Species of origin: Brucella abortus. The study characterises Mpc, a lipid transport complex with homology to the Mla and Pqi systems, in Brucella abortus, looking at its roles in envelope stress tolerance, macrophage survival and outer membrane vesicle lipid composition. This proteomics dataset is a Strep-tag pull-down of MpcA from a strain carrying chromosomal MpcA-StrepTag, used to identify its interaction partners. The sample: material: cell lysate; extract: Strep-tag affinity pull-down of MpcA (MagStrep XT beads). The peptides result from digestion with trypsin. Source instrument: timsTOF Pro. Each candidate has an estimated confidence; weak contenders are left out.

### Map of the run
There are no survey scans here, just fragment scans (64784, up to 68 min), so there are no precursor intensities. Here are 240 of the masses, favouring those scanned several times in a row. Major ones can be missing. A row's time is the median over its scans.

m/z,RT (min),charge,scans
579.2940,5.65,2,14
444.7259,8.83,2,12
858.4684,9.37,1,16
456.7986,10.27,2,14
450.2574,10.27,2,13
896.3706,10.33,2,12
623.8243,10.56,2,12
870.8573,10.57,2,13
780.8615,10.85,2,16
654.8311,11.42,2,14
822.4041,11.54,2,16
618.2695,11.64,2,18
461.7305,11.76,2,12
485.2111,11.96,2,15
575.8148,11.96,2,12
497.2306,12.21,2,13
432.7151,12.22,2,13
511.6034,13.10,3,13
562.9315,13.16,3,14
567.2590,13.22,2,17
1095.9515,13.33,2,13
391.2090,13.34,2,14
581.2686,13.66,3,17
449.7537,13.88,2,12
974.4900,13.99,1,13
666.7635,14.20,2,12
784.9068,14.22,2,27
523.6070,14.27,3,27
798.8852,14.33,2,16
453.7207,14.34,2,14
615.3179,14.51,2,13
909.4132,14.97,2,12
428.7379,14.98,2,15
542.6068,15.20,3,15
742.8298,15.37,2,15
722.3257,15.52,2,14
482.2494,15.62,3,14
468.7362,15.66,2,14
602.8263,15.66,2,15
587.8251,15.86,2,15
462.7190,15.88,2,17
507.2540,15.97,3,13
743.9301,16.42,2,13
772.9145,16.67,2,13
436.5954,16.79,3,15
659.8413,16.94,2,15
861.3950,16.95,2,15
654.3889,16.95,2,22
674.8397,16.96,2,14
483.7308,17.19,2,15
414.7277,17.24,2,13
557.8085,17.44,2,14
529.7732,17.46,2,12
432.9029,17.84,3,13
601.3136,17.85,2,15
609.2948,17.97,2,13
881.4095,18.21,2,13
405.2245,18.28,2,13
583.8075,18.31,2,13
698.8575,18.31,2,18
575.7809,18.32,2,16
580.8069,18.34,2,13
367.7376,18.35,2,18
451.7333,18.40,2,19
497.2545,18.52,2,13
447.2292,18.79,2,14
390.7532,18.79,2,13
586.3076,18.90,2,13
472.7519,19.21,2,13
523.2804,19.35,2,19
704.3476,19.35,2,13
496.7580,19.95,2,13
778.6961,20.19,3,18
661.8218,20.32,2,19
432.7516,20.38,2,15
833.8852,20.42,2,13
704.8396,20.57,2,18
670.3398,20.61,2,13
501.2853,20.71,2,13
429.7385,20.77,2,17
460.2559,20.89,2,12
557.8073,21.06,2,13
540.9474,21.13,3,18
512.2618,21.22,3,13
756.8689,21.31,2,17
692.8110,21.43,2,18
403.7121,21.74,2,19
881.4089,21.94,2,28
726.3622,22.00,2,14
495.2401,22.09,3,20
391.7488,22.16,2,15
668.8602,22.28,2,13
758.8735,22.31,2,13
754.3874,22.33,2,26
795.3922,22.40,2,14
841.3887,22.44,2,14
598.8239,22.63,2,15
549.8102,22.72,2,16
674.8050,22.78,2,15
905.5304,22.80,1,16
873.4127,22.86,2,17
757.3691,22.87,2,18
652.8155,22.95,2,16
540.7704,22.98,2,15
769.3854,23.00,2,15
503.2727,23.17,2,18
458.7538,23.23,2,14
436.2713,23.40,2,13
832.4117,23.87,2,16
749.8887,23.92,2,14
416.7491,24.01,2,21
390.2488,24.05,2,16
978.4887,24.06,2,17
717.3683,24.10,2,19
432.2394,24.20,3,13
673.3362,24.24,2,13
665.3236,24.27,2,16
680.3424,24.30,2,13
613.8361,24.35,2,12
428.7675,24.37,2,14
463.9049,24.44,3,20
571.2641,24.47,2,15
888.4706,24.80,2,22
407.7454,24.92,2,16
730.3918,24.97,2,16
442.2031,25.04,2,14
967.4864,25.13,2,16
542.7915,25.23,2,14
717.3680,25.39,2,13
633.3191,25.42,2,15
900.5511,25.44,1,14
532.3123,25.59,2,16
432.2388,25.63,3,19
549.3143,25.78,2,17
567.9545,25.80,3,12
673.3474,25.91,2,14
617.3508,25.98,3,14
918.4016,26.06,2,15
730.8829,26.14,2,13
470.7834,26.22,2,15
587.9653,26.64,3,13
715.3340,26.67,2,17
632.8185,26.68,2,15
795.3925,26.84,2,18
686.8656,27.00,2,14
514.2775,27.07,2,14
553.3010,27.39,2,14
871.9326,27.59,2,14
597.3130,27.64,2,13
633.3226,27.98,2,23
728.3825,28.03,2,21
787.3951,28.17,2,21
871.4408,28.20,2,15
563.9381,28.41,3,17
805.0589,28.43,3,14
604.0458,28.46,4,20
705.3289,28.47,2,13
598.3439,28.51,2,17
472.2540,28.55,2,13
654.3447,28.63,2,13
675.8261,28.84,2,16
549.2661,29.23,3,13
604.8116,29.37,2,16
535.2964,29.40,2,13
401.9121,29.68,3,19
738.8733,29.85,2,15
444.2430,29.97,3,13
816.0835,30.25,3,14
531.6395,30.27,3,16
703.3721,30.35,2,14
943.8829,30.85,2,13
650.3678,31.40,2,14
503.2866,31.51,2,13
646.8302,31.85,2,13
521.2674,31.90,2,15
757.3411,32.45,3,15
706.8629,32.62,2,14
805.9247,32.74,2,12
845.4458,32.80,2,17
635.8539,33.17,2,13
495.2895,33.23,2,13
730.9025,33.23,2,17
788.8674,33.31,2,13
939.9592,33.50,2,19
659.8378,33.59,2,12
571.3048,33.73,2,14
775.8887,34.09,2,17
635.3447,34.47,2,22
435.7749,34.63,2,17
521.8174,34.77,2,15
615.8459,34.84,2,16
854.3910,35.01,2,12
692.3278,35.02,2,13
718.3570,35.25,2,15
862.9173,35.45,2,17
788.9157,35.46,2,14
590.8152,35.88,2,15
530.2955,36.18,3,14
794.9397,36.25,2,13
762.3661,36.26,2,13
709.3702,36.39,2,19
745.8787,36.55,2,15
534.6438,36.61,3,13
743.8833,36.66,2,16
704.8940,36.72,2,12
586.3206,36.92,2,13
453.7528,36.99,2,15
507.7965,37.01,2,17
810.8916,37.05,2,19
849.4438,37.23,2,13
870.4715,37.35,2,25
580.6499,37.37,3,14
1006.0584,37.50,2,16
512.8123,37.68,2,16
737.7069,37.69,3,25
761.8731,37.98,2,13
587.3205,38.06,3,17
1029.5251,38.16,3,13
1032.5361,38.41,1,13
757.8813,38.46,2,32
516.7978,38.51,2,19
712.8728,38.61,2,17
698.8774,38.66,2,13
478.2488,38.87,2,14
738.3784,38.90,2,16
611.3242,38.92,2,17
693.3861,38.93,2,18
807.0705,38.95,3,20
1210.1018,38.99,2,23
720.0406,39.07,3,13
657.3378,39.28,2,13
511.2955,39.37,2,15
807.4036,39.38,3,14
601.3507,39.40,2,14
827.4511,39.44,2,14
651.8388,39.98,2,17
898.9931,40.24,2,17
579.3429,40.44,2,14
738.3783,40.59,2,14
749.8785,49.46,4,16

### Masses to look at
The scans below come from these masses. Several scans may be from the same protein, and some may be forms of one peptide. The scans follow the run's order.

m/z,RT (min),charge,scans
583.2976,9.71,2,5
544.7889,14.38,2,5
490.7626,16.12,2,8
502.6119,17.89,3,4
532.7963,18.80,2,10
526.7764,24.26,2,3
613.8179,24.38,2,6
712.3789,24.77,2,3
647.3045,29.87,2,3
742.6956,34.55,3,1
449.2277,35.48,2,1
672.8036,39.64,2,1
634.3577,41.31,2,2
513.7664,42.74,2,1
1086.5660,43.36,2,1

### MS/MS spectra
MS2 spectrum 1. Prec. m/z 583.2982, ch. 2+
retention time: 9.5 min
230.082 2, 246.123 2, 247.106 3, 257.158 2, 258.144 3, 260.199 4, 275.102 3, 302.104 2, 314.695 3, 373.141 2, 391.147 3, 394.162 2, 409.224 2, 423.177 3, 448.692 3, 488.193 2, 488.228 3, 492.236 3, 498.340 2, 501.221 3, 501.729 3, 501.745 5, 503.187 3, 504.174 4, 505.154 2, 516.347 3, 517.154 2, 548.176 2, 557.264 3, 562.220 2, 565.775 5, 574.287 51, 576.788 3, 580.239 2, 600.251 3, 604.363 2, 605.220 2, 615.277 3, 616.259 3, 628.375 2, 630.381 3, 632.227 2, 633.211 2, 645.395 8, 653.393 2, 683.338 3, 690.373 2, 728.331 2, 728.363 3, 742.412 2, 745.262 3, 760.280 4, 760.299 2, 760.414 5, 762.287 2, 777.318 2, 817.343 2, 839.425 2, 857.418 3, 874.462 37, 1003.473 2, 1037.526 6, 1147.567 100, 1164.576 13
Putative IDs: {"QYGGDEQKIK": "almost certain, 99%"}
Protein: Sulfate ABC transporter, sulfate-binding protein (BruAb1_0104, Q57FR4)
Peak annotations:
230.082 2 = n/a, 246.123 2 = n/a, 247.106 3 = n/a, 257.158 2 = n/a, 258.144 3 = n/a, 260.199 4 = y2, 275.102 3 = b2-NH3, 302.104 2 = n/a, 314.695 3 = n/a, 373.141 2 = n/a, 391.147 3 = n/a, 394.162 2 = n/a, 409.224 2 = y7++, 423.177 3 = n/a, 448.692 3 = n/a, 488.193 2 = n/a, 488.228 3 = n/a, 492.236 3 = n/a, 498.340 2 = y4-H2O, 501.221 3 = n/a, 501.729 3 = b9-NH3++, 501.745 5 = n/a, 503.187 3 = b5-H2O, 504.174 4 = b5-NH3, 505.154 2 = n/a, 516.347 3 = y4, 517.154 2 = n/a, 548.176 2 = n/a, 557.264 3 = n/a, 562.220 2 = n/a, 565.775 5 = n/a, 574.287 51 = precursor-H2O++, 576.788 3 = n/a, 580.239 2 = n/a, 600.251 3 = n/a, 604.363 2 = n/a, 605.220 2 = n/a, 615.277 3 = n/a, 616.259 3 = n/a, 628.375 2 = y5-NH3, 630.381 3 = n/a, 632.227 2 = b6-H2O, 633.211 2 = b6-NH3, 645.395 8 = y5, 653.393 2 = n/a, 683.338 3 = n/a, 690.373 2 = n/a, 728.331 2 = n/a, 728.363 3 = n/a, 742.412 2 = y6-H2O, 745.262 3 = n/a, 760.280 4 = n/a, 760.299 2 = b7-H2O, 760.414 5 = y6, 762.287 2 = n/a, 777.318 2 = n/a, 817.343 2 = n/a, 839.425 2 = n/a, 857.418 3 = n/a, 874.462 37 = y8, 1003.473 2 = n/a, 1037.526 6 = y9, 1147.567 100 = n/a, 1164.576 13 = n/a

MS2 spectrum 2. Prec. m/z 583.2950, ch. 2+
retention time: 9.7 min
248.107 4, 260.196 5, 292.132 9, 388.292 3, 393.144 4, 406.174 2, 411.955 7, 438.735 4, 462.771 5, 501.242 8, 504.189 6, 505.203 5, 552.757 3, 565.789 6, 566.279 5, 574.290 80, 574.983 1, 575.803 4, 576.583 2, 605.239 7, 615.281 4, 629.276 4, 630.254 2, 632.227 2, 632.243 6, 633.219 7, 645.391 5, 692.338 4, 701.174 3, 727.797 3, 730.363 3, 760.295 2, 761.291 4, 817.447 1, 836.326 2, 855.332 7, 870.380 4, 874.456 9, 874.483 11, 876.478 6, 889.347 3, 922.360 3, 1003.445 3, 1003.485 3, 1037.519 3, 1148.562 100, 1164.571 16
Same precursor as scan 1 and at about the same time. Shared peaks include scan 1's y2, y5, y8 and y9.
Putative IDs: {"QYGGDEQKIK": "almost certain, 99%"}
Protein: Sulfate ABC transporter, sulfate-binding protein (BruAb1_0104, Q57FR4)
Peak annotations:
248.107 4 = n/a, 260.196 5 = y2, 292.132 9 = b2, 388.292 3 = y3, 393.144 4 = n/a, 406.174 2 = b4, 411.955 7 = n/a, 438.735 4 = n/a, 462.771 5 = n/a, 501.242 8 = b9-H2O++, 504.189 6 = n/a, 505.203 5 = n/a, 552.757 3 = n/a, 565.789 6 = n/a, 566.279 5 = n/a, 574.290 80 = precursor-H2O++, 574.983 1 = n/a, 575.803 4 = n/a, 576.583 2 = n/a, 605.239 7 = n/a, 615.281 4 = n/a, 629.276 4 = n/a, 630.254 2 = n/a, 632.227 2 = b6-H2O, 632.243 6 = n/a, 633.219 7 = b6-NH3, 645.391 5 = y5, 692.338 4 = n/a, 701.174 3 = n/a, 727.797 3 = n/a, 730.363 3 = n/a, 760.295 2 = b7-H2O, 761.291 4 = n/a, 817.447 1 = y7, 836.326 2 = n/a, 855.332 7 = n/a, 870.380 4 = n/a, 874.456 9 = y8, 874.483 11 = n/a, 876.478 6 = n/a, 889.347 3 = n/a, 922.360 3 = n/a, 1003.445 3 = n/a, 1003.485 3 = n/a, 1037.519 3 = y9, 1148.562 100 = n/a, 1164.571 16 = n/a

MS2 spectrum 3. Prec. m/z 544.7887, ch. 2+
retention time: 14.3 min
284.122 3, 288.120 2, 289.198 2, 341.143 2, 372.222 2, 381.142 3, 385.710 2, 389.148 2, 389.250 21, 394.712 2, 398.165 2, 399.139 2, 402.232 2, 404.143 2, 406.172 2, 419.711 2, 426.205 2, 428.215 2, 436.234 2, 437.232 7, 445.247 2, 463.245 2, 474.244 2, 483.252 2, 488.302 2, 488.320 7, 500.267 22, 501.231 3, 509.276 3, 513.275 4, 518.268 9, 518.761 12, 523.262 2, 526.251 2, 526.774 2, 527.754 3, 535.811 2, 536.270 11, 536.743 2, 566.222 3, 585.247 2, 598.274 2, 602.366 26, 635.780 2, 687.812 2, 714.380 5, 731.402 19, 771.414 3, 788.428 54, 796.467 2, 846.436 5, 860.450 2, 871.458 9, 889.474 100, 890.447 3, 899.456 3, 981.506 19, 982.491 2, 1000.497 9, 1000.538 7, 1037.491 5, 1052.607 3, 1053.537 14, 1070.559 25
Putative IDs: {"AQTGENVTIR": "almost certain, 99%"}
Protein: Sulfate ABC transporter, sulfate-binding protein (BruAb1_0104, Q57FR4)
Peak annotations:
284.122 3 = b3-NH3, 288.120 2 = internal TGE, 289.198 2 = n/a, 341.143 2 = b4-NH3, 372.222 2 = y3-NH3, 381.142 3 = n/a, 385.710 2 = y7-H2O++, 389.148 2 = n/a, 389.250 21 = y3, 394.712 2 = y7++, 398.165 2 = n/a, 399.139 2 = n/a, 402.232 2 = n/a, 404.143 2 = n/a, 406.172 2 = n/a, 419.711 2 = n/a, 426.205 2 = n/a, 428.215 2 = n/a, 436.234 2 = y8-H2O++, 437.232 7 = n/a, 445.247 2 = y8++, 463.245 2 = n/a, 474.244 2 = n/a, 483.252 2 = n/a, 488.302 2 = n/a, 488.320 7 = y4, 500.267 22 = y9-H2O++, 501.231 3 = n/a, 509.276 3 = y9++, 513.275 4 = n/a, 518.268 9 = n/a, 518.761 12 = n/a, 523.262 2 = n/a, 526.251 2 = n/a, 526.774 2 = n/a, 527.754 3 = n/a, 535.811 2 = n/a, 536.270 11 = precursor-NH3++, 536.743 2 = n/a, 566.222 3 = n/a, 585.247 2 = n/a, 598.274 2 = n/a, 602.366 26 = y5, 635.780 2 = n/a, 687.812 2 = n/a, 714.380 5 = y6-NH3, 731.402 19 = y6, 771.414 3 = y7-NH3, 788.428 54 = y7, 796.467 2 = n/a, 846.436 5 = n/a, 860.450 2 = n/a, 871.458 9 = y8-H2O, 889.474 100 = y8, 890.447 3 = n/a, 899.456 3 = n/a, 981.506 19 = n/a, 982.491 2 = n/a, 1000.497 9 = y9-NH3, 1000.538 7 = n/a, 1037.491 5 = n/a, 1052.607 3 = n/a, 1053.537 14 = n/a, 1070.559 25 = n/a

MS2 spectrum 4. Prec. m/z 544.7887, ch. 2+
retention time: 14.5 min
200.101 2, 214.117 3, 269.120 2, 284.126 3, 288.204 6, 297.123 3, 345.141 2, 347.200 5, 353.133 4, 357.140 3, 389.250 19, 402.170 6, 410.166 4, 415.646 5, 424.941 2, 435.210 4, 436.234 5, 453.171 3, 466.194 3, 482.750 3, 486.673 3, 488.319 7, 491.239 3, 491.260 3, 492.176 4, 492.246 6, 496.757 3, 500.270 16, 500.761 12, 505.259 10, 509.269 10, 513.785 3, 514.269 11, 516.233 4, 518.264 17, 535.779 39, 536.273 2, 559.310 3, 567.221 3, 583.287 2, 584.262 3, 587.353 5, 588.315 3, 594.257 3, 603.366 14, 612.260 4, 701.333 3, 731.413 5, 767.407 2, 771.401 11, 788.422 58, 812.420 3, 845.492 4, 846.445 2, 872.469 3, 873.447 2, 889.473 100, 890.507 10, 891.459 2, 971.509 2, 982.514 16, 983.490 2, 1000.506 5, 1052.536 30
Same precursor as scan 3 and at about the same time. The peaks in common include that scan's y3, y4, y6, y7, y8 and y9++.
Putative IDs: {"AQTGENVTIR": "almost certain, 99%"}
Protein: Sulfate ABC transporter, sulfate-binding protein (BruAb1_0104, Q57FR4)
Peak annotations:
200.101 2 = b2, 214.117 3 = internal NV, 269.120 2 = n/a, 284.126 3 = b3-NH3, 288.204 6 = y2, 297.123 3 = n/a, 345.141 2 = n/a, 347.200 5 = n/a, 353.133 4 = n/a, 357.140 3 = n/a, 389.250 19 = y3, 402.170 6 = n/a, 410.166 4 = n/a, 415.646 5 = n/a, 424.941 2 = n/a, 435.210 4 = n/a, 436.234 5 = y8-H2O++, 453.171 3 = n/a, 466.194 3 = n/a, 482.750 3 = n/a, 486.673 3 = n/a, 488.319 7 = y4, 491.239 3 = n/a, 491.260 3 = n/a, 492.176 4 = n/a, 492.246 6 = n/a, 496.757 3 = n/a, 500.270 16 = y9-H2O++, 500.761 12 = y9-NH3++, 505.259 10 = n/a, 509.269 10 = y9++, 513.785 3 = n/a, 514.269 11 = n/a, 516.233 4 = n/a, 518.264 17 = n/a, 535.779 39 = precursor-H2O++, 536.273 2 = precursor-NH3++, 559.310 3 = n/a, 567.221 3 = n/a, 583.287 2 = n/a, 584.262 3 = n/a, 587.353 5 = n/a, 588.315 3 = n/a, 594.257 3 = n/a, 603.366 14 = n/a, 612.260 4 = n/a, 701.333 3 = n/a, 731.413 5 = y6, 767.407 2 = n/a, 771.401 11 = y7-NH3, 788.422 58 = y7, 812.420 3 = n/a, 845.492 4 = n/a, 846.445 2 = n/a, 872.469 3 = n/a, 873.447 2 = n/a, 889.473 100 = y8, 890.507 10 = n/a, 891.459 2 = n/a, 971.509 2 = n/a, 982.514 16 = n/a, 983.490 2 = n/a, 1000.506 5 = y9-NH3, 1052.536 30 = n/a

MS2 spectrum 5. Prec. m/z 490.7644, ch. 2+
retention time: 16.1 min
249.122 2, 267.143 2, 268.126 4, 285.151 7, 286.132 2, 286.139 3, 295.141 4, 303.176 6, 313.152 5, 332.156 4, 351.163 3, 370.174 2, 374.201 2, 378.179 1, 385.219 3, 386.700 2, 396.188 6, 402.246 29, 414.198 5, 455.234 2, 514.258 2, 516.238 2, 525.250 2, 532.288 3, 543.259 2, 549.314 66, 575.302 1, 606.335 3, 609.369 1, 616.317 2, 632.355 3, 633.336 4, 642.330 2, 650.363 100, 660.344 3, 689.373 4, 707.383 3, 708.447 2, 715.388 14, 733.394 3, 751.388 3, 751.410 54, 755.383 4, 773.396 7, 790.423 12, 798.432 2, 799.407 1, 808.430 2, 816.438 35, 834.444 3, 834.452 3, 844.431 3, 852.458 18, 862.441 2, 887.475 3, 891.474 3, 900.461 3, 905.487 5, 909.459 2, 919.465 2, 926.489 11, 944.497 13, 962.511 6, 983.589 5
Putative IDs: {"GATTTFVQR": "almost certain, 99%"}
Protein: Sulfate ABC transporter, sulfate-binding protein (BruAb1_0104, Q57FR4)
Peak annotations:
249.122 2 = internal TF, 267.143 2 = n/a, 268.126 4 = n/a, 285.151 7 = n/a, 286.132 2 = n/a, 286.139 3 = n/a, 295.141 4 = n/a, 303.176 6 = y2, 313.152 5 = b4-H2O, 332.156 4 = n/a, 351.163 3 = n/a, 370.174 2 = n/a, 374.201 2 = n/a, 378.179 1 = n/a, 385.219 3 = y3-NH3, 386.700 2 = n/a, 396.188 6 = n/a, 402.246 29 = y3, 414.198 5 = b5-H2O, 455.234 2 = n/a, 514.258 2 = n/a, 516.238 2 = n/a, 525.250 2 = n/a, 532.288 3 = y4-NH3, 543.259 2 = n/a, 549.314 66 = y4, 575.302 1 = n/a, 606.335 3 = n/a, 609.369 1 = n/a, 616.317 2 = n/a, 632.355 3 = y5-H2O, 633.336 4 = y5-NH3, 642.330 2 = n/a, 650.363 100 = y5, 660.344 3 = n/a, 689.373 4 = n/a, 707.383 3 = n/a, 708.447 2 = n/a, 715.388 14 = n/a, 733.394 3 = y6-H2O, 751.388 3 = n/a, 751.410 54 = y6, 755.383 4 = n/a, 773.396 7 = n/a, 790.423 12 = n/a, 798.432 2 = n/a, 799.407 1 = n/a, 808.430 2 = n/a, 816.438 35 = n/a, 834.444 3 = y7-H2O, 834.452 3 = n/a, 844.431 3 = n/a, 852.458 18 = y7, 862.441 2 = n/a, 887.475 3 = n/a, 891.474 3 = n/a, 900.461 3 = n/a, 905.487 5 = y8-H2O, 909.459 2 = n/a, 919.465 2 = n/a, 926.489 11 = n/a, 944.497 13 = n/a, 962.511 6 = n/a, 983.589 5 = n/a

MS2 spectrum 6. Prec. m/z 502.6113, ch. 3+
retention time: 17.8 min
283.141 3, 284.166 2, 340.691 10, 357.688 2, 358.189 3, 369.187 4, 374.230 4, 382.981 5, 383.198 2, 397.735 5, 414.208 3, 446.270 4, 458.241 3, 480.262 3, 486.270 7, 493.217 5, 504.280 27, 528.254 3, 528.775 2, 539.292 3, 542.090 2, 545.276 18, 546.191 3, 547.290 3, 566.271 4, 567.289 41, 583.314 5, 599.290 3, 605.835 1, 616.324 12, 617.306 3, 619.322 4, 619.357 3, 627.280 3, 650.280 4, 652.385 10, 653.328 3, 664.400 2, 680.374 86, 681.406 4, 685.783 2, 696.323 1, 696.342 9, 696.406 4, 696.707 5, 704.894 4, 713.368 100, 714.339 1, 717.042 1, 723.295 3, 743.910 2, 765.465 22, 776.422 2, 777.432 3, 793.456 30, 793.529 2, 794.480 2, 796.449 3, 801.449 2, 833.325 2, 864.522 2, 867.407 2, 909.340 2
Putative IDs: {"PSRPEIIPANQQR": "almost certain, 99%"}
Protein: Sulfate ABC transporter, sulfate-binding protein (BruAb1_0104, Q57FR4)
Peak annotations:
283.141 3 = internal PAN, 284.166 2 = n/a, 340.691 10 = b6++, 357.688 2 = n/a, 358.189 3 = n/a, 369.187 4 = n/a, 374.230 4 = n/a, 382.981 5 = n/a, 383.198 2 = n/a, 397.735 5 = n/a, 414.208 3 = y3-NH3, 446.270 4 = n/a, 458.241 3 = n/a, 480.262 3 = n/a, 486.270 7 = n/a, 493.217 5 = n/a, 504.280 27 = n/a, 528.254 3 = y4-NH3, 528.775 2 = n/a, 539.292 3 = a5, 542.090 2 = n/a, 545.276 18 = y4, 546.191 3 = n/a, 547.290 3 = n/a, 566.271 4 = n/a, 567.289 41 = b5, 583.314 5 = y10++, 599.290 3 = y5-NH3, 605.835 1 = n/a, 616.324 12 = y5, 617.306 3 = n/a, 619.322 4 = n/a, 619.357 3 = n/a, 627.280 3 = n/a, 650.280 4 = n/a, 652.385 10 = n/a, 653.328 3 = n/a, 664.400 2 = n/a, 680.374 86 = b6, 681.406 4 = n/a, 685.783 2 = n/a, 696.323 1 = n/a, 696.342 9 = y6-NH3, 696.406 4 = n/a, 696.707 5 = n/a, 704.894 4 = y12++, 713.368 100 = y6, 714.339 1 = n/a, 717.042 1 = n/a, 723.295 3 = n/a, 743.910 2 = n/a, 765.465 22 = a7, 776.422 2 = b7-NH3, 777.432 3 = n/a, 793.456 30 = b7, 793.529 2 = n/a, 794.480 2 = n/a, 796.449 3 = n/a, 801.449 2 = n/a, 833.325 2 = n/a, 864.522 2 = n/a, 867.407 2 = n/a, 909.340 2 = n/a

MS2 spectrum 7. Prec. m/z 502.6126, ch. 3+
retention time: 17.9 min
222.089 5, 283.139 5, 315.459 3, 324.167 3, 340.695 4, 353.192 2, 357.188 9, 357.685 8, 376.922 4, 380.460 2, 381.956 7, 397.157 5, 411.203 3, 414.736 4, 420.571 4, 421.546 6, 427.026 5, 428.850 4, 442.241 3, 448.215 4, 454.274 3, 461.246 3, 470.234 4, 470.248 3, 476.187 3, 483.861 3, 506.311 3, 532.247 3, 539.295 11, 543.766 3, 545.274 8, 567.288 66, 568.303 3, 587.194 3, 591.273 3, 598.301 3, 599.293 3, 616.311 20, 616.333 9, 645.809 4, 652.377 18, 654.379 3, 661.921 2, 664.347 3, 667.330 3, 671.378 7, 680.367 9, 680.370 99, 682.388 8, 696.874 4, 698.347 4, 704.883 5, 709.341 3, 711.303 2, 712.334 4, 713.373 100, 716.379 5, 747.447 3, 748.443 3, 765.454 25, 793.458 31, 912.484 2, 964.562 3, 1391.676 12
Same precursor as scan 6 and at about the same time. The peaks in common include that scan's b5, b6, b6++, b7, y4, y5, y6 and y12++.
Putative IDs: {"PSRPEIIPANQQR": "almost certain, 99%"}
Protein: Sulfate ABC transporter, sulfate-binding protein (BruAb1_0104, Q57FR4)
Peak annotations:
222.089 5 = n/a, 283.139 5 = internal PAN, 315.459 3 = n/a, 324.167 3 = b3-NH3, 340.695 4 = b6++, 353.192 2 = n/a, 357.188 9 = y6++, 357.685 8 = n/a, 376.922 4 = n/a, 380.460 2 = n/a, 381.956 7 = n/a, 397.157 5 = n/a, 411.203 3 = n/a, 414.736 4 = n/a, 420.571 4 = n/a, 421.546 6 = n/a, 427.026 5 = n/a, 428.850 4 = n/a, 442.241 3 = n/a, 448.215 4 = n/a, 454.274 3 = n/a, 461.246 3 = n/a, 470.234 4 = internal SRPE, 470.248 3 = n/a, 476.187 3 = n/a, 483.861 3 = n/a, 506.311 3 = n/a, 532.247 3 = n/a, 539.295 11 = a5, 543.766 3 = n/a, 545.274 8 = y4, 567.288 66 = b5, 568.303 3 = n/a, 587.194 3 = n/a, 591.273 3 = n/a, 598.301 3 = n/a, 599.293 3 = y5-NH3, 616.311 20 = y5, 616.333 9 = n/a, 645.809 4 = n/a, 652.377 18 = y11-H2O++, 654.379 3 = n/a, 661.921 2 = n/a, 664.347 3 = n/a, 667.330 3 = n/a, 671.378 7 = n/a, 680.367 9 = n/a, 680.370 99 = b6, 682.388 8 = n/a, 696.874 4 = n/a, 698.347 4 = n/a, 704.883 5 = y12++, 709.341 3 = n/a, 711.303 2 = n/a, 712.334 4 = n/a, 713.373 100 = y6, 716.379 5 = n/a, 747.447 3 = n/a, 748.443 3 = n/a, 765.454 25 = n/a, 793.458 31 = b7, 912.484 2 = n/a, 964.562 3 = n/a, 1391.676 12 = n/a

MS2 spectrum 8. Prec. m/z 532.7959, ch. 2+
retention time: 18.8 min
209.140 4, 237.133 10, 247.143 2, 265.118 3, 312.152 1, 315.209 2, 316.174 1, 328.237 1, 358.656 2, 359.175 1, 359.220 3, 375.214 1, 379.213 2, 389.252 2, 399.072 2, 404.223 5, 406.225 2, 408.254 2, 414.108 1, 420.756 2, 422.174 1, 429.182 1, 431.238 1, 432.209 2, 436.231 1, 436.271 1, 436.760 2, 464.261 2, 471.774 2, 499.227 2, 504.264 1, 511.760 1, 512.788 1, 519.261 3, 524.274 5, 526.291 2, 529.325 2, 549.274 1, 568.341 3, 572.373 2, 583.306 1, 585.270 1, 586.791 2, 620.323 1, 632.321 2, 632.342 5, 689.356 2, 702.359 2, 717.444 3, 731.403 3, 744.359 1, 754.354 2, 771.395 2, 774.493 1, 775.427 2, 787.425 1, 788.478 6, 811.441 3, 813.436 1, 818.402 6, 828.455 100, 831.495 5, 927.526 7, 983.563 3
Putative IDs: {"HVPVLDTGAR": "almost certain, 99%"}
Protein: Sulfate ABC transporter, sulfate-binding protein (BruAb1_0104, Q57FR4)
Peak annotations:
209.140 4 = a2, 237.133 10 = b2, 247.143 2 = n/a, 265.118 3 = n/a, 312.152 1 = n/a, 315.209 2 = n/a, 316.174 1 = b3-H2O, 328.237 1 = n/a, 358.656 2 = n/a, 359.175 1 = n/a, 359.220 3 = n/a, 375.214 1 = n/a, 379.213 2 = n/a, 389.252 2 = n/a, 399.072 2 = n/a, 404.223 5 = y4, 406.225 2 = y8-NH3++, 408.254 2 = n/a, 414.108 1 = n/a, 420.756 2 = n/a, 422.174 1 = n/a, 429.182 1 = n/a, 431.238 1 = n/a, 432.209 2 = n/a, 436.231 1 = n/a, 436.271 1 = n/a, 436.760 2 = n/a, 464.261 2 = y9++, 471.774 2 = n/a, 499.227 2 = n/a, 504.264 1 = n/a, 511.760 1 = n/a, 512.788 1 = n/a, 519.261 3 = n/a, 524.274 5 = precursor-NH3++, 526.291 2 = n/a, 529.325 2 = n/a, 549.274 1 = n/a, 568.341 3 = n/a, 572.373 2 = n/a, 583.306 1 = internal PVLDTG, 585.270 1 = n/a, 586.791 2 = n/a, 620.323 1 = n/a, 632.321 2 = n/a, 632.342 5 = y6, 689.356 2 = n/a, 702.359 2 = n/a, 717.444 3 = n/a, 731.403 3 = y7, 744.359 1 = n/a, 754.354 2 = n/a, 771.395 2 = n/a, 774.493 1 = n/a, 775.427 2 = n/a, 787.425 1 = n/a, 788.478 6 = n/a, 811.441 3 = y8-NH3, 813.436 1 = n/a, 818.402 6 = n/a, 828.455 100 = y8, 831.495 5 = n/a, 927.526 7 = y9, 983.563 3 = n/a

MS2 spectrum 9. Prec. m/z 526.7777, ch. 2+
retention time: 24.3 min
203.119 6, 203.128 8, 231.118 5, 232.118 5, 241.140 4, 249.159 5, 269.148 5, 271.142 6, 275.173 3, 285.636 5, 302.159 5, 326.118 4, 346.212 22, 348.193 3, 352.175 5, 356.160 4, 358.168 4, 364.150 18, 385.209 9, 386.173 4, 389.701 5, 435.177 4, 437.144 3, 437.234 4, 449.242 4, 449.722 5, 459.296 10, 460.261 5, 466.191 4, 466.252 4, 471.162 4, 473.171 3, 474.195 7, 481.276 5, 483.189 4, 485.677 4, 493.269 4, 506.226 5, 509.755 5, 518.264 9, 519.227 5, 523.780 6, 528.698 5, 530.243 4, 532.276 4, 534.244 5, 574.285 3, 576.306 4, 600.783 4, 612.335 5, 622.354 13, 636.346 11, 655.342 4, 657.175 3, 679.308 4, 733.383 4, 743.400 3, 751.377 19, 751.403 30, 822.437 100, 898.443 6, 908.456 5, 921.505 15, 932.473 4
Putative IDs: {"MVAEYIAAGK": "almost certain, 99%"}
Protein: N-acetyltransferase domain-containing protein (BruAb2_0382, Q578X3)
Peak annotations:
203.119 6 = a2, 203.128 8 = n/a, 231.118 5 = b2, 232.118 5 = n/a, 241.140 4 = n/a, 249.159 5 = n/a, 269.148 5 = n/a, 271.142 6 = n/a, 275.173 3 = y3, 285.636 5 = n/a, 302.159 5 = b3, 326.118 4 = n/a, 346.212 22 = y4, 348.193 3 = internal YIA, 352.175 5 = n/a, 356.160 4 = n/a, 358.168 4 = n/a, 364.150 18 = internal AEY, 385.209 9 = n/a, 386.173 4 = n/a, 389.701 5 = n/a, 435.177 4 = n/a, 437.144 3 = n/a, 437.234 4 = n/a, 449.242 4 = n/a, 449.722 5 = n/a, 459.296 10 = y5, 460.261 5 = n/a, 466.191 4 = n/a, 466.252 4 = n/a, 471.162 4 = n/a, 473.171 3 = n/a, 474.195 7 = n/a, 481.276 5 = n/a, 483.189 4 = n/a, 485.677 4 = n/a, 493.269 4 = n/a, 506.226 5 = n/a, 509.755 5 = n/a, 518.264 9 = precursor-NH3++, 519.227 5 = n/a, 523.780 6 = n/a, 528.698 5 = n/a, 530.243 4 = n/a, 532.276 4 = n/a, 534.244 5 = n/a, 574.285 3 = n/a, 576.306 4 = n/a, 600.783 4 = n/a, 612.335 5 = n/a, 622.354 13 = y6, 636.346 11 = n/a, 655.342 4 = n/a, 657.175 3 = n/a, 679.308 4 = n/a, 733.383 4 = y7-H2O, 743.400 3 = n/a, 751.377 19 = n/a, 751.403 30 = y7, 822.437 100 = y8, 898.443 6 = n/a, 908.456 5 = n/a, 921.505 15 = y9, 932.473 4 = n/a

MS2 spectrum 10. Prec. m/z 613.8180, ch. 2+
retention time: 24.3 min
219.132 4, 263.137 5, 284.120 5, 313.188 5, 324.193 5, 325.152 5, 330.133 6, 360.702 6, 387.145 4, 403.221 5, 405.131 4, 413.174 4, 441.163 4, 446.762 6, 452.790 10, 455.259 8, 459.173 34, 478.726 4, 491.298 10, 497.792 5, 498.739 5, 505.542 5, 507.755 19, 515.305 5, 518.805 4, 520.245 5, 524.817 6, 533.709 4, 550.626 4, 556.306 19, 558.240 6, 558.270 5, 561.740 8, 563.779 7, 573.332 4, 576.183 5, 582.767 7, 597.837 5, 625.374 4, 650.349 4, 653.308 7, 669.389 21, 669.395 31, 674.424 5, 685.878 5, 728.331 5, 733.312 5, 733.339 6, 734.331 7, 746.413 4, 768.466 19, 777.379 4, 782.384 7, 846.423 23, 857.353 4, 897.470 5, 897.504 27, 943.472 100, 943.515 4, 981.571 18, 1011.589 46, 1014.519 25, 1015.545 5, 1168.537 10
Putative IDs: {"DDVEVITPNPK": "almost certain, 99%"}
Protein: Sulfate ABC transporter, sulfate-binding protein (BruAb1_0104, Q57FR4)
Peak annotations:
219.132 4 = n/a, 263.137 5 = n/a, 284.120 5 = n/a, 313.188 5 = n/a, 324.193 5 = n/a, 325.152 5 = n/a, 330.133 6 = b3, 360.702 6 = n/a, 387.145 4 = n/a, 403.221 5 = n/a, 405.131 4 = n/a, 413.174 4 = n/a, 441.163 4 = b4-H2O, 446.762 6 = n/a, 452.790 10 = n/a, 455.259 8 = y4, 459.173 34 = b4, 478.726 4 = n/a, 491.298 10 = n/a, 497.792 5 = n/a, 498.739 5 = n/a, 505.542 5 = n/a, 507.755 19 = n/a, 515.305 5 = n/a, 518.805 4 = n/a, 520.245 5 = n/a, 524.817 6 = n/a, 533.709 4 = n/a, 550.626 4 = n/a, 556.306 19 = y5, 558.240 6 = b5, 558.270 5 = n/a, 561.740 8 = n/a, 563.779 7 = n/a, 573.332 4 = n/a, 576.183 5 = n/a, 582.767 7 = n/a, 597.837 5 = n/a, 625.374 4 = n/a, 650.349 4 = n/a, 653.308 7 = b6-H2O, 669.389 21 = n/a, 669.395 31 = y6, 674.424 5 = n/a, 685.878 5 = n/a, 728.331 5 = n/a, 733.312 5 = n/a, 733.339 6 = n/a, 734.331 7 = n/a, 746.413 4 = n/a, 768.466 19 = y7, 777.379 4 = n/a, 782.384 7 = n/a, 846.423 23 = n/a, 857.353 4 = n/a, 897.470 5 = n/a, 897.504 27 = y8, 943.472 100 = n/a, 943.515 4 = n/a, 981.571 18 = n/a, 1011.589 46 = n/a, 1014.519 25 = n/a, 1015.545 5 = n/a, 1168.537 10 = n/a

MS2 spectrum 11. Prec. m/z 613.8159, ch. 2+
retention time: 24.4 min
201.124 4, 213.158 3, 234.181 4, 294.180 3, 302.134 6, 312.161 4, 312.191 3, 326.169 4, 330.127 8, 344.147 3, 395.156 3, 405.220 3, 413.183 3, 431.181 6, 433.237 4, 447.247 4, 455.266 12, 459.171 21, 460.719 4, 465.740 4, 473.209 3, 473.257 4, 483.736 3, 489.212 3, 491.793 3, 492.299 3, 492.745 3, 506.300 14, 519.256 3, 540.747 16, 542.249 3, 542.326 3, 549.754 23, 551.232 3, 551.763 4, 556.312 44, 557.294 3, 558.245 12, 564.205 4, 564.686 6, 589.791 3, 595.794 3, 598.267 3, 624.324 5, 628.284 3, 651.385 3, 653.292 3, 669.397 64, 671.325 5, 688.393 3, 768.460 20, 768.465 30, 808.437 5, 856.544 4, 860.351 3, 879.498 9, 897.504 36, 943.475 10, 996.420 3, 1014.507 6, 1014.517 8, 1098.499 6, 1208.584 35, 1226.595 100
The same precursor as scan 10 and at about the same time. Shared peaks include scan 10's b3, b4, b5, y4, y5, y6, y7 and y8.
Putative IDs: {"DDVEVITPNPK": "almost certain, 99%"}
Protein: Sulfate ABC transporter, sulfate-binding protein (BruAb1_0104, Q57FR4)
Peak annotations:
201.124 4 = n/a, 213.158 3 = n/a, 234.181 4 = n/a, 294.180 3 = internal ITP-H2O, 302.134 6 = a3, 312.161 4 = n/a, 312.191 3 = internal ITP, 326.169 4 = n/a, 330.127 8 = b3, 344.147 3 = internal DVE, 395.156 3 = n/a, 405.220 3 = n/a, 413.183 3 = n/a, 431.181 6 = a4, 433.237 4 = n/a, 447.247 4 = n/a, 455.266 12 = y4, 459.171 21 = b4, 460.719 4 = n/a, 465.740 4 = n/a, 473.209 3 = n/a, 473.257 4 = n/a, 483.736 3 = n/a, 489.212 3 = n/a, 491.793 3 = n/a, 492.299 3 = n/a, 492.745 3 = n/a, 506.300 14 = n/a, 519.256 3 = n/a, 540.747 16 = n/a, 542.249 3 = n/a, 542.326 3 = n/a, 549.754 23 = n/a, 551.232 3 = n/a, 551.763 4 = n/a, 556.312 44 = y5, 557.294 3 = n/a, 558.245 12 = b5, 564.205 4 = n/a, 564.686 6 = n/a, 589.791 3 = n/a, 595.794 3 = n/a, 598.267 3 = n/a, 624.324 5 = n/a, 628.284 3 = n/a, 651.385 3 = y6-H2O, 653.292 3 = n/a, 669.397 64 = y6, 671.325 5 = b6, 688.393 3 = n/a, 768.460 20 = y7, 768.465 30 = n/a, 808.437 5 = n/a, 856.544 4 = n/a, 860.351 3 = n/a, 879.498 9 = y8-H2O, 897.504 36 = y8, 943.475 10 = n/a, 996.420 3 = n/a, 1014.507 6 = n/a, 1014.517 8 = n/a, 1098.499 6 = n/a, 1208.584 35 = n/a, 1226.595 100 = n/a

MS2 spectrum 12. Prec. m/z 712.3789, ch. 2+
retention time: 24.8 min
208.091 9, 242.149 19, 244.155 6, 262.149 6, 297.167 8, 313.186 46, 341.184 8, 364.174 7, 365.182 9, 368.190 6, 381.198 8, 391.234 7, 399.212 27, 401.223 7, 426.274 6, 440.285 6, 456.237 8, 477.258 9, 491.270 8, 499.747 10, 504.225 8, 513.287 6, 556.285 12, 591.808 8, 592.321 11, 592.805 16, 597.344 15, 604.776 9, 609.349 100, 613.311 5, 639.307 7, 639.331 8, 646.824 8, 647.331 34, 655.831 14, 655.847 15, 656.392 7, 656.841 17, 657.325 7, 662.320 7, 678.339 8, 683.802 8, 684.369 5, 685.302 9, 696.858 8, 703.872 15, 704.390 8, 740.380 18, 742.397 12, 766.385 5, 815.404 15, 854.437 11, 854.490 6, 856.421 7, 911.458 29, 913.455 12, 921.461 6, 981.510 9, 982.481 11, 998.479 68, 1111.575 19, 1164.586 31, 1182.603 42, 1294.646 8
Putative IDs: {"IQALSGNMPIHSR": "almost certain, 99%"}
Protein: N-acetyltransferase domain-containing protein (BruAb2_0382, Q578X3)
Peak annotations:
208.091 9 = n/a, 242.149 19 = b2, 244.155 6 = n/a, 262.149 6 = y2, 297.167 8 = n/a, 313.186 46 = b3, 341.184 8 = n/a, 364.174 7 = n/a, 365.182 9 = n/a, 368.190 6 = n/a, 381.198 8 = y3-H2O, 391.234 7 = n/a, 399.212 27 = y3, 401.223 7 = n/a, 426.274 6 = b4, 440.285 6 = n/a, 456.237 8 = y8++, 477.258 9 = n/a, 491.270 8 = n/a, 499.747 10 = y9++, 504.225 8 = n/a, 513.287 6 = n/a, 556.285 12 = y10++, 591.808 8 = y11++, 592.321 11 = y5-NH3, 592.805 16 = n/a, 597.344 15 = n/a, 604.776 9 = n/a, 609.349 100 = y5, 613.311 5 = n/a, 639.307 7 = n/a, 639.331 8 = n/a, 646.824 8 = y12-H2O++, 647.331 34 = y12-NH3++, 655.831 14 = y12++, 655.847 15 = n/a, 656.392 7 = n/a, 656.841 17 = n/a, 657.325 7 = n/a, 662.320 7 = n/a, 678.339 8 = n/a, 683.802 8 = n/a, 684.369 5 = b7, 685.302 9 = n/a, 696.858 8 = n/a, 703.872 15 = precursor-NH3++, 704.390 8 = n/a, 740.380 18 = y6, 742.397 12 = n/a, 766.385 5 = n/a, 815.404 15 = b8, 854.437 11 = y7, 854.490 6 = n/a, 856.421 7 = n/a, 911.458 29 = y8, 913.455 12 = n/a, 921.461 6 = n/a, 981.510 9 = n/a, 982.481 11 = n/a, 998.479 68 = y9, 1111.575 19 = y10, 1164.586 31 = y11-H2O, 1182.603 42 = y11, 1294.646 8 = n/a

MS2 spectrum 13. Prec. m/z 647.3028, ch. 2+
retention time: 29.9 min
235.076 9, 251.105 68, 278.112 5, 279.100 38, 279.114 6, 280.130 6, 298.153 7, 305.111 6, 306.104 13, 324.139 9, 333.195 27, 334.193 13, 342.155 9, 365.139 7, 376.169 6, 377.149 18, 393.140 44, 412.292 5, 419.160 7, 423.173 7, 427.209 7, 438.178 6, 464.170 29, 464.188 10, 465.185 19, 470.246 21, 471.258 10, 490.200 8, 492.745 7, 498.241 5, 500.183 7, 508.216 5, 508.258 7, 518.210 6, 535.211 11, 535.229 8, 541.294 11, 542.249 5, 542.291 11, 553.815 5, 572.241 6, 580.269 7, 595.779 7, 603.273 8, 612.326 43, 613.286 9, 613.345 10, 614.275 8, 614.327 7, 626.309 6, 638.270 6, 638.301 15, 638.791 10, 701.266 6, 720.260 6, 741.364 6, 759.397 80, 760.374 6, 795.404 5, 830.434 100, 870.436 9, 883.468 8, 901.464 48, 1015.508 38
Putative IDs: {"DYNAAFAAHWK": "almost certain, 99%"}
Protein: Sulfate ABC transporter, sulfate-binding protein (BruAb1_0104, Q57FR4)
Peak annotations:
235.076 9 = n/a, 251.105 68 = a2, 278.112 5 = internal YN, 279.100 38 = b2, 279.114 6 = n/a, 280.130 6 = n/a, 298.153 7 = y5-NH3++, 305.111 6 = n/a, 306.104 13 = n/a, 324.139 9 = n/a, 333.195 27 = y2, 334.193 13 = n/a, 342.155 9 = n/a, 365.139 7 = a3, 376.169 6 = n/a, 377.149 18 = n/a, 393.140 44 = b3, 412.292 5 = n/a, 419.160 7 = n/a, 423.173 7 = n/a, 427.209 7 = internal FAAH, 438.178 6 = n/a, 464.170 29 = b4, 464.188 10 = n/a, 465.185 19 = n/a, 470.246 21 = y3, 471.258 10 = n/a, 490.200 8 = n/a, 492.745 7 = n/a, 498.241 5 = n/a, 500.183 7 = n/a, 508.216 5 = n/a, 508.258 7 = y9++, 518.210 6 = n/a, 535.211 11 = b5, 535.229 8 = n/a, 541.294 11 = y4, 542.249 5 = n/a, 542.291 11 = n/a, 553.815 5 = n/a, 572.241 6 = n/a, 580.269 7 = n/a, 595.779 7 = n/a, 603.273 8 = n/a, 612.326 43 = y5, 613.286 9 = n/a, 613.345 10 = n/a, 614.275 8 = n/a, 614.327 7 = n/a, 626.309 6 = n/a, 638.270 6 = n/a, 638.301 15 = precursor-H2O++, 638.791 10 = precursor-NH3++, 701.266 6 = n/a, 720.260 6 = n/a, 741.364 6 = n/a, 759.397 80 = y6, 760.374 6 = n/a, 795.404 5 = n/a, 830.434 100 = y7, 870.436 9 = n/a, 883.468 8 = n/a, 901.464 48 = y8, 1015.508 38 = y9

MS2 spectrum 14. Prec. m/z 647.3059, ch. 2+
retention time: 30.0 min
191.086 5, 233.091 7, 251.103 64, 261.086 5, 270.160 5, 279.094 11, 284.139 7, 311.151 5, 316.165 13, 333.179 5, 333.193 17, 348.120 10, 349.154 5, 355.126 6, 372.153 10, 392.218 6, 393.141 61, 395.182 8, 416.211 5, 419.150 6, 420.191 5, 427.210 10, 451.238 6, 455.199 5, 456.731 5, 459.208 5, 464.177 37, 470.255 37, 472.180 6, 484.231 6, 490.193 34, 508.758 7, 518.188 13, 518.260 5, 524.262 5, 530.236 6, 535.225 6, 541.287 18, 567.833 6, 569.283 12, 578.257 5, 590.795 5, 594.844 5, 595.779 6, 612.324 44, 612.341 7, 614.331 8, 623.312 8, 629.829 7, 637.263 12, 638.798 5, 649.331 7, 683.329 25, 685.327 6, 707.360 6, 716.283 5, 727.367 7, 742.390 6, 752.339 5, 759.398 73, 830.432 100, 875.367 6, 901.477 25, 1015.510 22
The same precursor as scan 13 and at about the same time. The peaks in common include that scan's y2, y3, y4, y5, y6, y7, y8 and y9.
Putative IDs: {"DYNAAFAAHWK": "almost certain, 99%"}
Protein: Sulfate ABC transporter, sulfate-binding protein (BruAb1_0104, Q57FR4)
Peak annotations:
191.086 5 = n/a, 233.091 7 = n/a, 251.103 64 = a2, 261.086 5 = b2-H2O, 270.160 5 = n/a, 279.094 11 = b2, 284.139 7 = n/a, 311.151 5 = n/a, 316.165 13 = y2-NH3, 333.179 5 = n/a, 333.193 17 = y2, 348.120 10 = n/a, 349.154 5 = internal YNA, 355.126 6 = n/a, 372.153 10 = n/a, 392.218 6 = n/a, 393.141 61 = b3, 395.182 8 = internal AHW, 416.211 5 = n/a, 419.150 6 = n/a, 420.191 5 = internal YNAA, 427.210 10 = internal FAAH, 451.238 6 = y8++, 455.199 5 = n/a, 456.731 5 = n/a, 459.208 5 = n/a, 464.177 37 = b4, 470.255 37 = y3, 472.180 6 = n/a, 484.231 6 = n/a, 490.193 34 = n/a, 508.758 7 = n/a, 518.188 13 = b5-NH3, 518.260 5 = n/a, 524.262 5 = y4-NH3, 530.236 6 = n/a, 535.225 6 = b5, 541.287 18 = y4, 567.833 6 = n/a, 569.283 12 = n/a, 578.257 5 = n/a, 590.795 5 = n/a, 594.844 5 = n/a, 595.779 6 = n/a, 612.324 44 = y5, 612.341 7 = n/a, 614.331 8 = n/a, 623.312 8 = n/a, 629.829 7 = n/a, 637.263 12 = n/a, 638.798 5 = precursor-NH3++, 649.331 7 = n/a, 683.329 25 = n/a, 685.327 6 = n/a, 707.360 6 = n/a, 716.283 5 = n/a, 727.367 7 = n/a, 742.390 6 = n/a, 752.339 5 = n/a, 759.398 73 = y6, 830.432 100 = y7, 875.367 6 = n/a, 901.477 25 = y8, 1015.510 22 = y9

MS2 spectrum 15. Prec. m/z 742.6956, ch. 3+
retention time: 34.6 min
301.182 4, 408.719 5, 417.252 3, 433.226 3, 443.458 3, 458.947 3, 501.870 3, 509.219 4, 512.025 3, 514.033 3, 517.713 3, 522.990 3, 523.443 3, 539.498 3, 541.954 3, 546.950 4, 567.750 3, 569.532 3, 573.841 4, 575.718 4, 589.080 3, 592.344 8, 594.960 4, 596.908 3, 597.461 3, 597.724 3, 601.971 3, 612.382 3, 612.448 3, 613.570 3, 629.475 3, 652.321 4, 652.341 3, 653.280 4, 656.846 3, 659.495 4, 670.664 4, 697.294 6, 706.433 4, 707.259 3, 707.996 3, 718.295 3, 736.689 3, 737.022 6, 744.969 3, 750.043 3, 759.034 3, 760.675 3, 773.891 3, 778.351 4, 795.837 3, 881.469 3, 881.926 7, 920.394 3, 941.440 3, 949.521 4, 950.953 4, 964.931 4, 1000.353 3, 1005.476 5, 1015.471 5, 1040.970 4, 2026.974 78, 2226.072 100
Putative IDs: {"AQPYHFGDGGTFDQIYKPGK": "about even, 60%"}
Protein: Sulfate ABC transporter, sulfate-binding protein (BruAb1_0104, Q57FR4), if the peptide is right
Peak annotations:
301.182 4 = y3, 408.719 5 = n/a, 417.252 3 = y7++, 433.226 3 = n/a, 443.458 3 = n/a, 458.947 3 = n/a, 501.870 3 = n/a, 509.219 4 = n/a, 512.025 3 = n/a, 514.033 3 = n/a, 517.713 3 = n/a, 522.990 3 = n/a, 523.443 3 = n/a, 539.498 3 = n/a, 541.954 3 = n/a, 546.950 4 = n/a, 567.750 3 = n/a, 569.532 3 = n/a, 573.841 4 = n/a, 575.718 4 = n/a, 589.080 3 = n/a, 592.344 8 = y5, 594.960 4 = n/a, 596.908 3 = n/a, 597.461 3 = n/a, 597.724 3 = n/a, 601.971 3 = n/a, 612.382 3 = n/a, 612.448 3 = n/a, 613.570 3 = n/a, 629.475 3 = n/a, 652.321 4 = n/a, 652.341 3 = n/a, 653.280 4 = n/a, 656.846 3 = n/a, 659.495 4 = n/a, 670.664 4 = n/a, 697.294 6 = b13++, 706.433 4 = n/a, 707.259 3 = n/a, 707.996 3 = n/a, 718.295 3 = n/a, 736.689 3 = precursor-H2O+++, 737.022 6 = precursor-NH3+++, 744.969 3 = n/a, 750.043 3 = n/a, 759.034 3 = n/a, 760.675 3 = n/a, 773.891 3 = n/a, 778.351 4 = n/a, 795.837 3 = n/a, 881.469 3 = n/a, 881.926 7 = n/a, 920.394 3 = n/a, 941.440 3 = n/a, 949.521 4 = n/a, 950.953 4 = n/a, 964.931 4 = n/a, 1000.353 3 = n/a, 1005.476 5 = y18-NH3++, 1015.471 5 = n/a, 1040.970 4 = n/a, 2026.974 78 = y18, 2226.072 100 = precursor

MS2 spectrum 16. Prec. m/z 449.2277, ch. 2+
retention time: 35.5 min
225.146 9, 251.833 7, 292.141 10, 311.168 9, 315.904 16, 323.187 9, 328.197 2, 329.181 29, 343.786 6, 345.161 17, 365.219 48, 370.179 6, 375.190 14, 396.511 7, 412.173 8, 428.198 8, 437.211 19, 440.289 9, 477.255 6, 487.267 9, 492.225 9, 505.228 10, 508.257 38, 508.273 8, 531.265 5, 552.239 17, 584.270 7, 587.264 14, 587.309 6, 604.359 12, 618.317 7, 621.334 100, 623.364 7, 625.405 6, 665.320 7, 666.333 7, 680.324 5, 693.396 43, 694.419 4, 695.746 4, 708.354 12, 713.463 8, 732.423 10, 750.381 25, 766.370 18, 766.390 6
Putative IDs: {"FEIAFDR": "highly likely, 95%"}
Protein: DNA polymerase III subunit delta (BruAb1_2032, Q57AK1)
Peak annotations:
225.146 9 = n/a, 251.833 7 = n/a, 292.141 10 = n/a, 311.168 9 = y5++, 315.904 16 = n/a, 323.187 9 = n/a, 328.197 2 = n/a, 329.181 29 = n/a, 343.786 6 = n/a, 345.161 17 = n/a, 365.219 48 = n/a, 370.179 6 = n/a, 375.190 14 = n/a, 396.511 7 = n/a, 412.173 8 = n/a, 428.198 8 = n/a, 437.211 19 = y3, 440.289 9 = n/a, 477.255 6 = n/a, 487.267 9 = n/a, 492.225 9 = n/a, 505.228 10 = n/a, 508.257 38 = y4, 508.273 8 = n/a, 531.265 5 = n/a, 552.239 17 = n/a, 584.270 7 = n/a, 587.264 14 = n/a, 587.309 6 = n/a, 604.359 12 = n/a, 618.317 7 = n/a, 621.334 100 = y5, 623.364 7 = n/a, 625.405 6 = n/a, 665.320 7 = n/a, 666.333 7 = n/a, 680.324 5 = n/a, 693.396 43 = n/a, 694.419 4 = n/a, 695.746 4 = n/a, 708.354 12 = n/a, 713.463 8 = n/a, 732.423 10 = n/a, 750.381 25 = y6, 766.370 18 = n/a, 766.390 6 = n/a

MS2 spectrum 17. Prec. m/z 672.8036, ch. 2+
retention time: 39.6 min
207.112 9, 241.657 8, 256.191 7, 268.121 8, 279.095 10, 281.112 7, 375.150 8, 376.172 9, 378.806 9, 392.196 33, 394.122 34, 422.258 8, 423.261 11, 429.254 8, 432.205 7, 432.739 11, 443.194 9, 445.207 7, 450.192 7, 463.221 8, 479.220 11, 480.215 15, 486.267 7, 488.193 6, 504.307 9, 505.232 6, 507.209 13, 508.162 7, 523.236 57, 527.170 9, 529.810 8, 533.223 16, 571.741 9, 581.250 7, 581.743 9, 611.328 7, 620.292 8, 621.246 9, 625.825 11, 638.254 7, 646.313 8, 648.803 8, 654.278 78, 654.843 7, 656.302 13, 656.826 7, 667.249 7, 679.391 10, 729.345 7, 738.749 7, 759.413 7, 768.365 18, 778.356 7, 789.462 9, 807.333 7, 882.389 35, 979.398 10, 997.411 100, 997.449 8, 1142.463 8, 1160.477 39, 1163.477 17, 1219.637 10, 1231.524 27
Putative IDs: {"LAYDDLMMNMK": "almost certain, 99%"}
Protein: N-acetyltransferase domain-containing protein (BruAb2_0382, Q578X3)
Peak annotations:
207.112 9 = n/a, 241.657 8 = n/a, 256.191 7 = n/a, 268.121 8 = n/a, 279.095 10 = internal YD, 281.112 7 = n/a, 375.150 8 = n/a, 376.172 9 = internal LMM, 378.806 9 = n/a, 392.196 33 = y3, 394.122 34 = internal YDD, 422.258 8 = n/a, 423.261 11 = n/a, 429.254 8 = n/a, 432.205 7 = n/a, 432.739 11 = n/a, 443.194 9 = n/a, 445.207 7 = b4-H2O, 450.192 7 = n/a, 463.221 8 = b4, 479.220 11 = n/a, 480.215 15 = n/a, 486.267 7 = n/a, 488.193 6 = n/a, 504.307 9 = n/a, 505.232 6 = n/a, 507.209 13 = internal YDDL, 508.162 7 = n/a, 523.236 57 = y4, 527.170 9 = n/a, 529.810 8 = n/a, 533.223 16 = n/a, 571.741 9 = y9-H2O++, 581.250 7 = n/a, 581.743 9 = n/a, 611.328 7 = n/a, 620.292 8 = n/a, 621.246 9 = n/a, 625.825 11 = n/a, 638.254 7 = n/a, 646.313 8 = n/a, 648.803 8 = n/a, 654.278 78 = y5, 654.843 7 = n/a, 656.302 13 = n/a, 656.826 7 = n/a, 667.249 7 = n/a, 679.391 10 = n/a, 729.345 7 = n/a, 738.749 7 = n/a, 759.413 7 = n/a, 768.365 18 = n/a, 778.356 7 = n/a, 789.462 9 = n/a, 807.333 7 = n/a, 882.389 35 = y7, 979.398 10 = y8-H2O, 997.411 100 = y8, 997.449 8 = n/a, 1142.463 8 = y9-H2O, 1160.477 39 = y9, 1163.477 17 = n/a, 1219.637 10 = n/a, 1231.524 27 = y10

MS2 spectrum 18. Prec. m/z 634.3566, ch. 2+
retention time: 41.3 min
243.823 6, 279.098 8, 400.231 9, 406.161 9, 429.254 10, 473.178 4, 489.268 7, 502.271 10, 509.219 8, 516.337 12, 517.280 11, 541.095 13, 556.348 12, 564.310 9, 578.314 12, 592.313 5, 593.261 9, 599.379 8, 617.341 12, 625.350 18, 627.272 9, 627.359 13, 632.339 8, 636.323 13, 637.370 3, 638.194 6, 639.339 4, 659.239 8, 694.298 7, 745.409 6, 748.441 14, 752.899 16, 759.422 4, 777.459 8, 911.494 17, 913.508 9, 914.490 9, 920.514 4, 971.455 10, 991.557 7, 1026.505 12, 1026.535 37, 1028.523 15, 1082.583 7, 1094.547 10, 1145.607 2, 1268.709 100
Putative IDs: {"IKDYIAELFR": "highly likely, 90%"}
Protein: Sulfate ABC transporter, sulfate-binding protein (BruAb1_0104, Q57FR4)
Peak annotations:
243.823 6 = n/a, 279.098 8 = n/a, 400.231 9 = n/a, 406.161 9 = n/a, 429.254 10 = n/a, 473.178 4 = n/a, 489.268 7 = n/a, 502.271 10 = b4-H2O, 509.219 8 = n/a, 516.337 12 = n/a, 517.280 11 = n/a, 541.095 13 = n/a, 556.348 12 = n/a, 564.310 9 = y4, 578.314 12 = n/a, 592.313 5 = n/a, 593.261 9 = n/a, 599.379 8 = n/a, 617.341 12 = y5-H2O, 625.350 18 = precursor-H2O++, 627.272 9 = n/a, 627.359 13 = n/a, 632.339 8 = n/a, 636.323 13 = n/a, 637.370 3 = n/a, 638.194 6 = n/a, 639.339 4 = n/a, 659.239 8 = n/a, 694.298 7 = n/a, 745.409 6 = n/a, 748.441 14 = y6, 752.899 16 = n/a, 759.422 4 = n/a, 777.459 8 = n/a, 911.494 17 = y7, 913.508 9 = n/a, 914.490 9 = n/a, 920.514 4 = n/a, 971.455 10 = n/a, 991.557 7 = n/a, 1026.505 12 = n/a, 1026.535 37 = y8, 1028.523 15 = n/a, 1082.583 7 = n/a, 1094.547 10 = n/a, 1145.607 2 = n/a, 1268.709 100 = n/a

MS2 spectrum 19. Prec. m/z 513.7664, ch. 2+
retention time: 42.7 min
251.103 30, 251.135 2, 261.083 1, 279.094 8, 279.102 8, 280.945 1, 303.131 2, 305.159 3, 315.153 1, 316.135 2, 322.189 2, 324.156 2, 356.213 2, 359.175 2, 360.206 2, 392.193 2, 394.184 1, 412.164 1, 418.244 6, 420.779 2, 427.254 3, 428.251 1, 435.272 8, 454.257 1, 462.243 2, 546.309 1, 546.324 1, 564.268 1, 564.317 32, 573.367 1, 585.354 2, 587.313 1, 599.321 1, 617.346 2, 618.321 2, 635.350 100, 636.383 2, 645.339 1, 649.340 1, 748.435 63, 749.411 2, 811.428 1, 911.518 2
Putative IDs: {"DYIAELFR": "almost certain, 99%"}
Protein: Sulfate ABC transporter, sulfate-binding protein (BruAb1_0104, Q57FR4)
Peak annotations:
251.103 30 = a2, 251.135 2 = n/a, 261.083 1 = b2-H2O, 279.094 8 = b2, 279.102 8 = n/a, 280.945 1 = n/a, 303.131 2 = n/a, 305.159 3 = y2-NH3, 315.153 1 = n/a, 316.135 2 = n/a, 322.189 2 = y2, 324.156 2 = n/a, 356.213 2 = n/a, 359.175 2 = n/a, 360.206 2 = n/a, 392.193 2 = n/a, 394.184 1 = n/a, 412.164 1 = n/a, 418.244 6 = y3-NH3, 420.779 2 = n/a, 427.254 3 = internal IAEL, 428.251 1 = n/a, 435.272 8 = y3, 454.257 1 = n/a, 462.243 2 = n/a, 546.309 1 = y4-H2O, 546.324 1 = n/a, 564.268 1 = n/a, 564.317 32 = y4, 573.367 1 = n/a, 585.354 2 = n/a, 587.313 1 = n/a, 599.321 1 = n/a, 617.346 2 = y5-H2O, 618.321 2 = y5-NH3, 635.350 100 = y5, 636.383 2 = n/a, 645.339 1 = n/a, 649.340 1 = n/a, 748.435 63 = y6, 749.411 2 = n/a, 811.428 1 = n/a, 911.518 2 = n/a

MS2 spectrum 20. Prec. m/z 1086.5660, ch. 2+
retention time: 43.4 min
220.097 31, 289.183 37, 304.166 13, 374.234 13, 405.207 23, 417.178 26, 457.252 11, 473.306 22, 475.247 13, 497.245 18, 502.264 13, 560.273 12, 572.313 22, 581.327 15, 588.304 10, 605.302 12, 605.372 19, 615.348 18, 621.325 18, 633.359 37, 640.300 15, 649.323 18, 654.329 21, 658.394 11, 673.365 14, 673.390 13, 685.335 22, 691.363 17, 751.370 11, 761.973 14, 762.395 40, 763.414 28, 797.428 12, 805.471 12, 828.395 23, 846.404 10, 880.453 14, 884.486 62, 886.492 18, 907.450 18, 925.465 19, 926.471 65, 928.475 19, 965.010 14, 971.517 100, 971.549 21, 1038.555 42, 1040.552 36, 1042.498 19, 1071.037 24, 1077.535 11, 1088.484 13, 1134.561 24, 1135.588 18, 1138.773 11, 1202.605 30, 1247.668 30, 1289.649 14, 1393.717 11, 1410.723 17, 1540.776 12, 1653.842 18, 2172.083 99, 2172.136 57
Putative IDs: {"LATAYLEYLYSPEGQAIAAK": "highly likely, 90%"}
Protein: Sulfate ABC transporter, sulfate-binding protein (BruAb1_0104, Q57FR4)
Peak annotations:
220.097 31 = n/a, 289.183 37 = y3, 304.166 13 = n/a, 374.234 13 = n/a, 405.207 23 = n/a, 417.178 26 = n/a, 457.252 11 = n/a, 473.306 22 = y5, 475.247 13 = n/a, 497.245 18 = n/a, 502.264 13 = b5-H2O, 560.273 12 = n/a, 572.313 22 = n/a, 581.327 15 = n/a, 588.304 10 = n/a, 605.302 12 = n/a, 605.372 19 = n/a, 615.348 18 = b6-H2O, 621.325 18 = n/a, 633.359 37 = b6, 640.300 15 = n/a, 649.323 18 = n/a, 654.329 21 = n/a, 658.394 11 = y7, 673.365 14 = n/a, 673.390 13 = n/a, 685.335 22 = n/a, 691.363 17 = n/a, 751.370 11 = n/a, 761.973 14 = n/a, 762.395 40 = b7, 763.414 28 = n/a, 797.428 12 = n/a, 805.471 12 = n/a, 828.395 23 = n/a, 846.404 10 = n/a, 880.453 14 = n/a, 884.486 62 = y9, 886.492 18 = n/a, 907.450 18 = b8-H2O, 925.465 19 = b8, 926.471 65 = n/a, 928.475 19 = n/a, 965.010 14 = n/a, 971.517 100 = y10, 971.549 21 = n/a, 1038.555 42 = b9, 1040.552 36 = n/a, 1042.498 19 = n/a, 1071.037 24 = n/a, 1077.535 11 = n/a, 1088.484 13 = n/a, 1134.561 24 = y11, 1135.588 18 = n/a, 1138.773 11 = n/a, 1202.605 30 = n/a, 1247.668 30 = y12, 1289.649 14 = n/a, 1393.717 11 = y13-NH3, 1410.723 17 = y13, 1540.776 12 = n/a, 1653.842 18 = n/a, 2172.083 99 = n/a, 2172.136 57 = n/a

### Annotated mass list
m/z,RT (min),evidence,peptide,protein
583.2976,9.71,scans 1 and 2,QYGGDEQKIK,"Sulfate ABC transporter, sulfate-binding protein (Q57FR4)"
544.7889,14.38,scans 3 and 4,AQTGENVTIR,"Sulfate ABC transporter, sulfate-binding protein (Q57FR4)"
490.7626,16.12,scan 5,GATTTFVQR,"Sulfate ABC transporter, sulfate-binding protein (Q57FR4)"
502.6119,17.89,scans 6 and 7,PSRPEIIPANQQR,"Sulfate ABC transporter, sulfate-binding protein (Q57FR4)"
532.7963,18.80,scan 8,HVPVLDTGAR,"Sulfate ABC transporter, sulfate-binding protein (Q57FR4)"
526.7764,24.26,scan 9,MVAEYIAAGK,N-acetyltransferase domain-containing protein (Q578X3)
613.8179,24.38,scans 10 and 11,DDVEVITPNPK,"Sulfate ABC transporter, sulfate-binding protein (Q57FR4)"
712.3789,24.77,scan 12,IQALSGNMPIHSR,N-acetyltransferase domain-containing protein (Q578X3)
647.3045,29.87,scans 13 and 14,DYNAAFAAHWK,"Sulfate ABC transporter, sulfate-binding protein (Q57FR4)"
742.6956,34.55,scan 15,AQPYHFGDGGTFDQIYKPGK (uncertain),"Sulfate ABC transporter, sulfate-binding protein (Q57FR4), if the peptide is right"
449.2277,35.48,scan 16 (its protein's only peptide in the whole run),FEIAFDR,DNA polymerase III subunit delta (Q57AK1) (rests on one peptide)
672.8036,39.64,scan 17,LAYDDLMMNMK,N-acetyltransferase domain-containing protein (Q578X3)
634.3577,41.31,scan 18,IKDYIAELFR,"Sulfate ABC transporter, sulfate-binding protein (Q57FR4)"
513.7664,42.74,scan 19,DYIAELFR,"Sulfate ABC transporter, sulfate-binding protein (Q57FR4)"
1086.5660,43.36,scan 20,LATAYLEYLYSPEGQAIAAK,"Sulfate ABC transporter, sulfate-binding protein (Q57FR4)"

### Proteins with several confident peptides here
- Scans 1, 2, 3, 4, 5, 6, 7, 8, 10, 11, 13, 14, 18, 19 and 20: 10 peptides of Sulfate ABC transporter, sulfate-binding protein (BruAb1_0104, Q57FR4). These scans cover residues 46-66, 146-156, 175-211, 266-285 and 290-302 of its 342 residues. Scan 15 may belong here too.
- Scans 9, 12 and 17: 3 peptides of N-acetyltransferase domain-containing protein (BruAb2_0382, Q578X3). These scans cover residues 22-31, 35-45 and 97-109 of its 148 residues.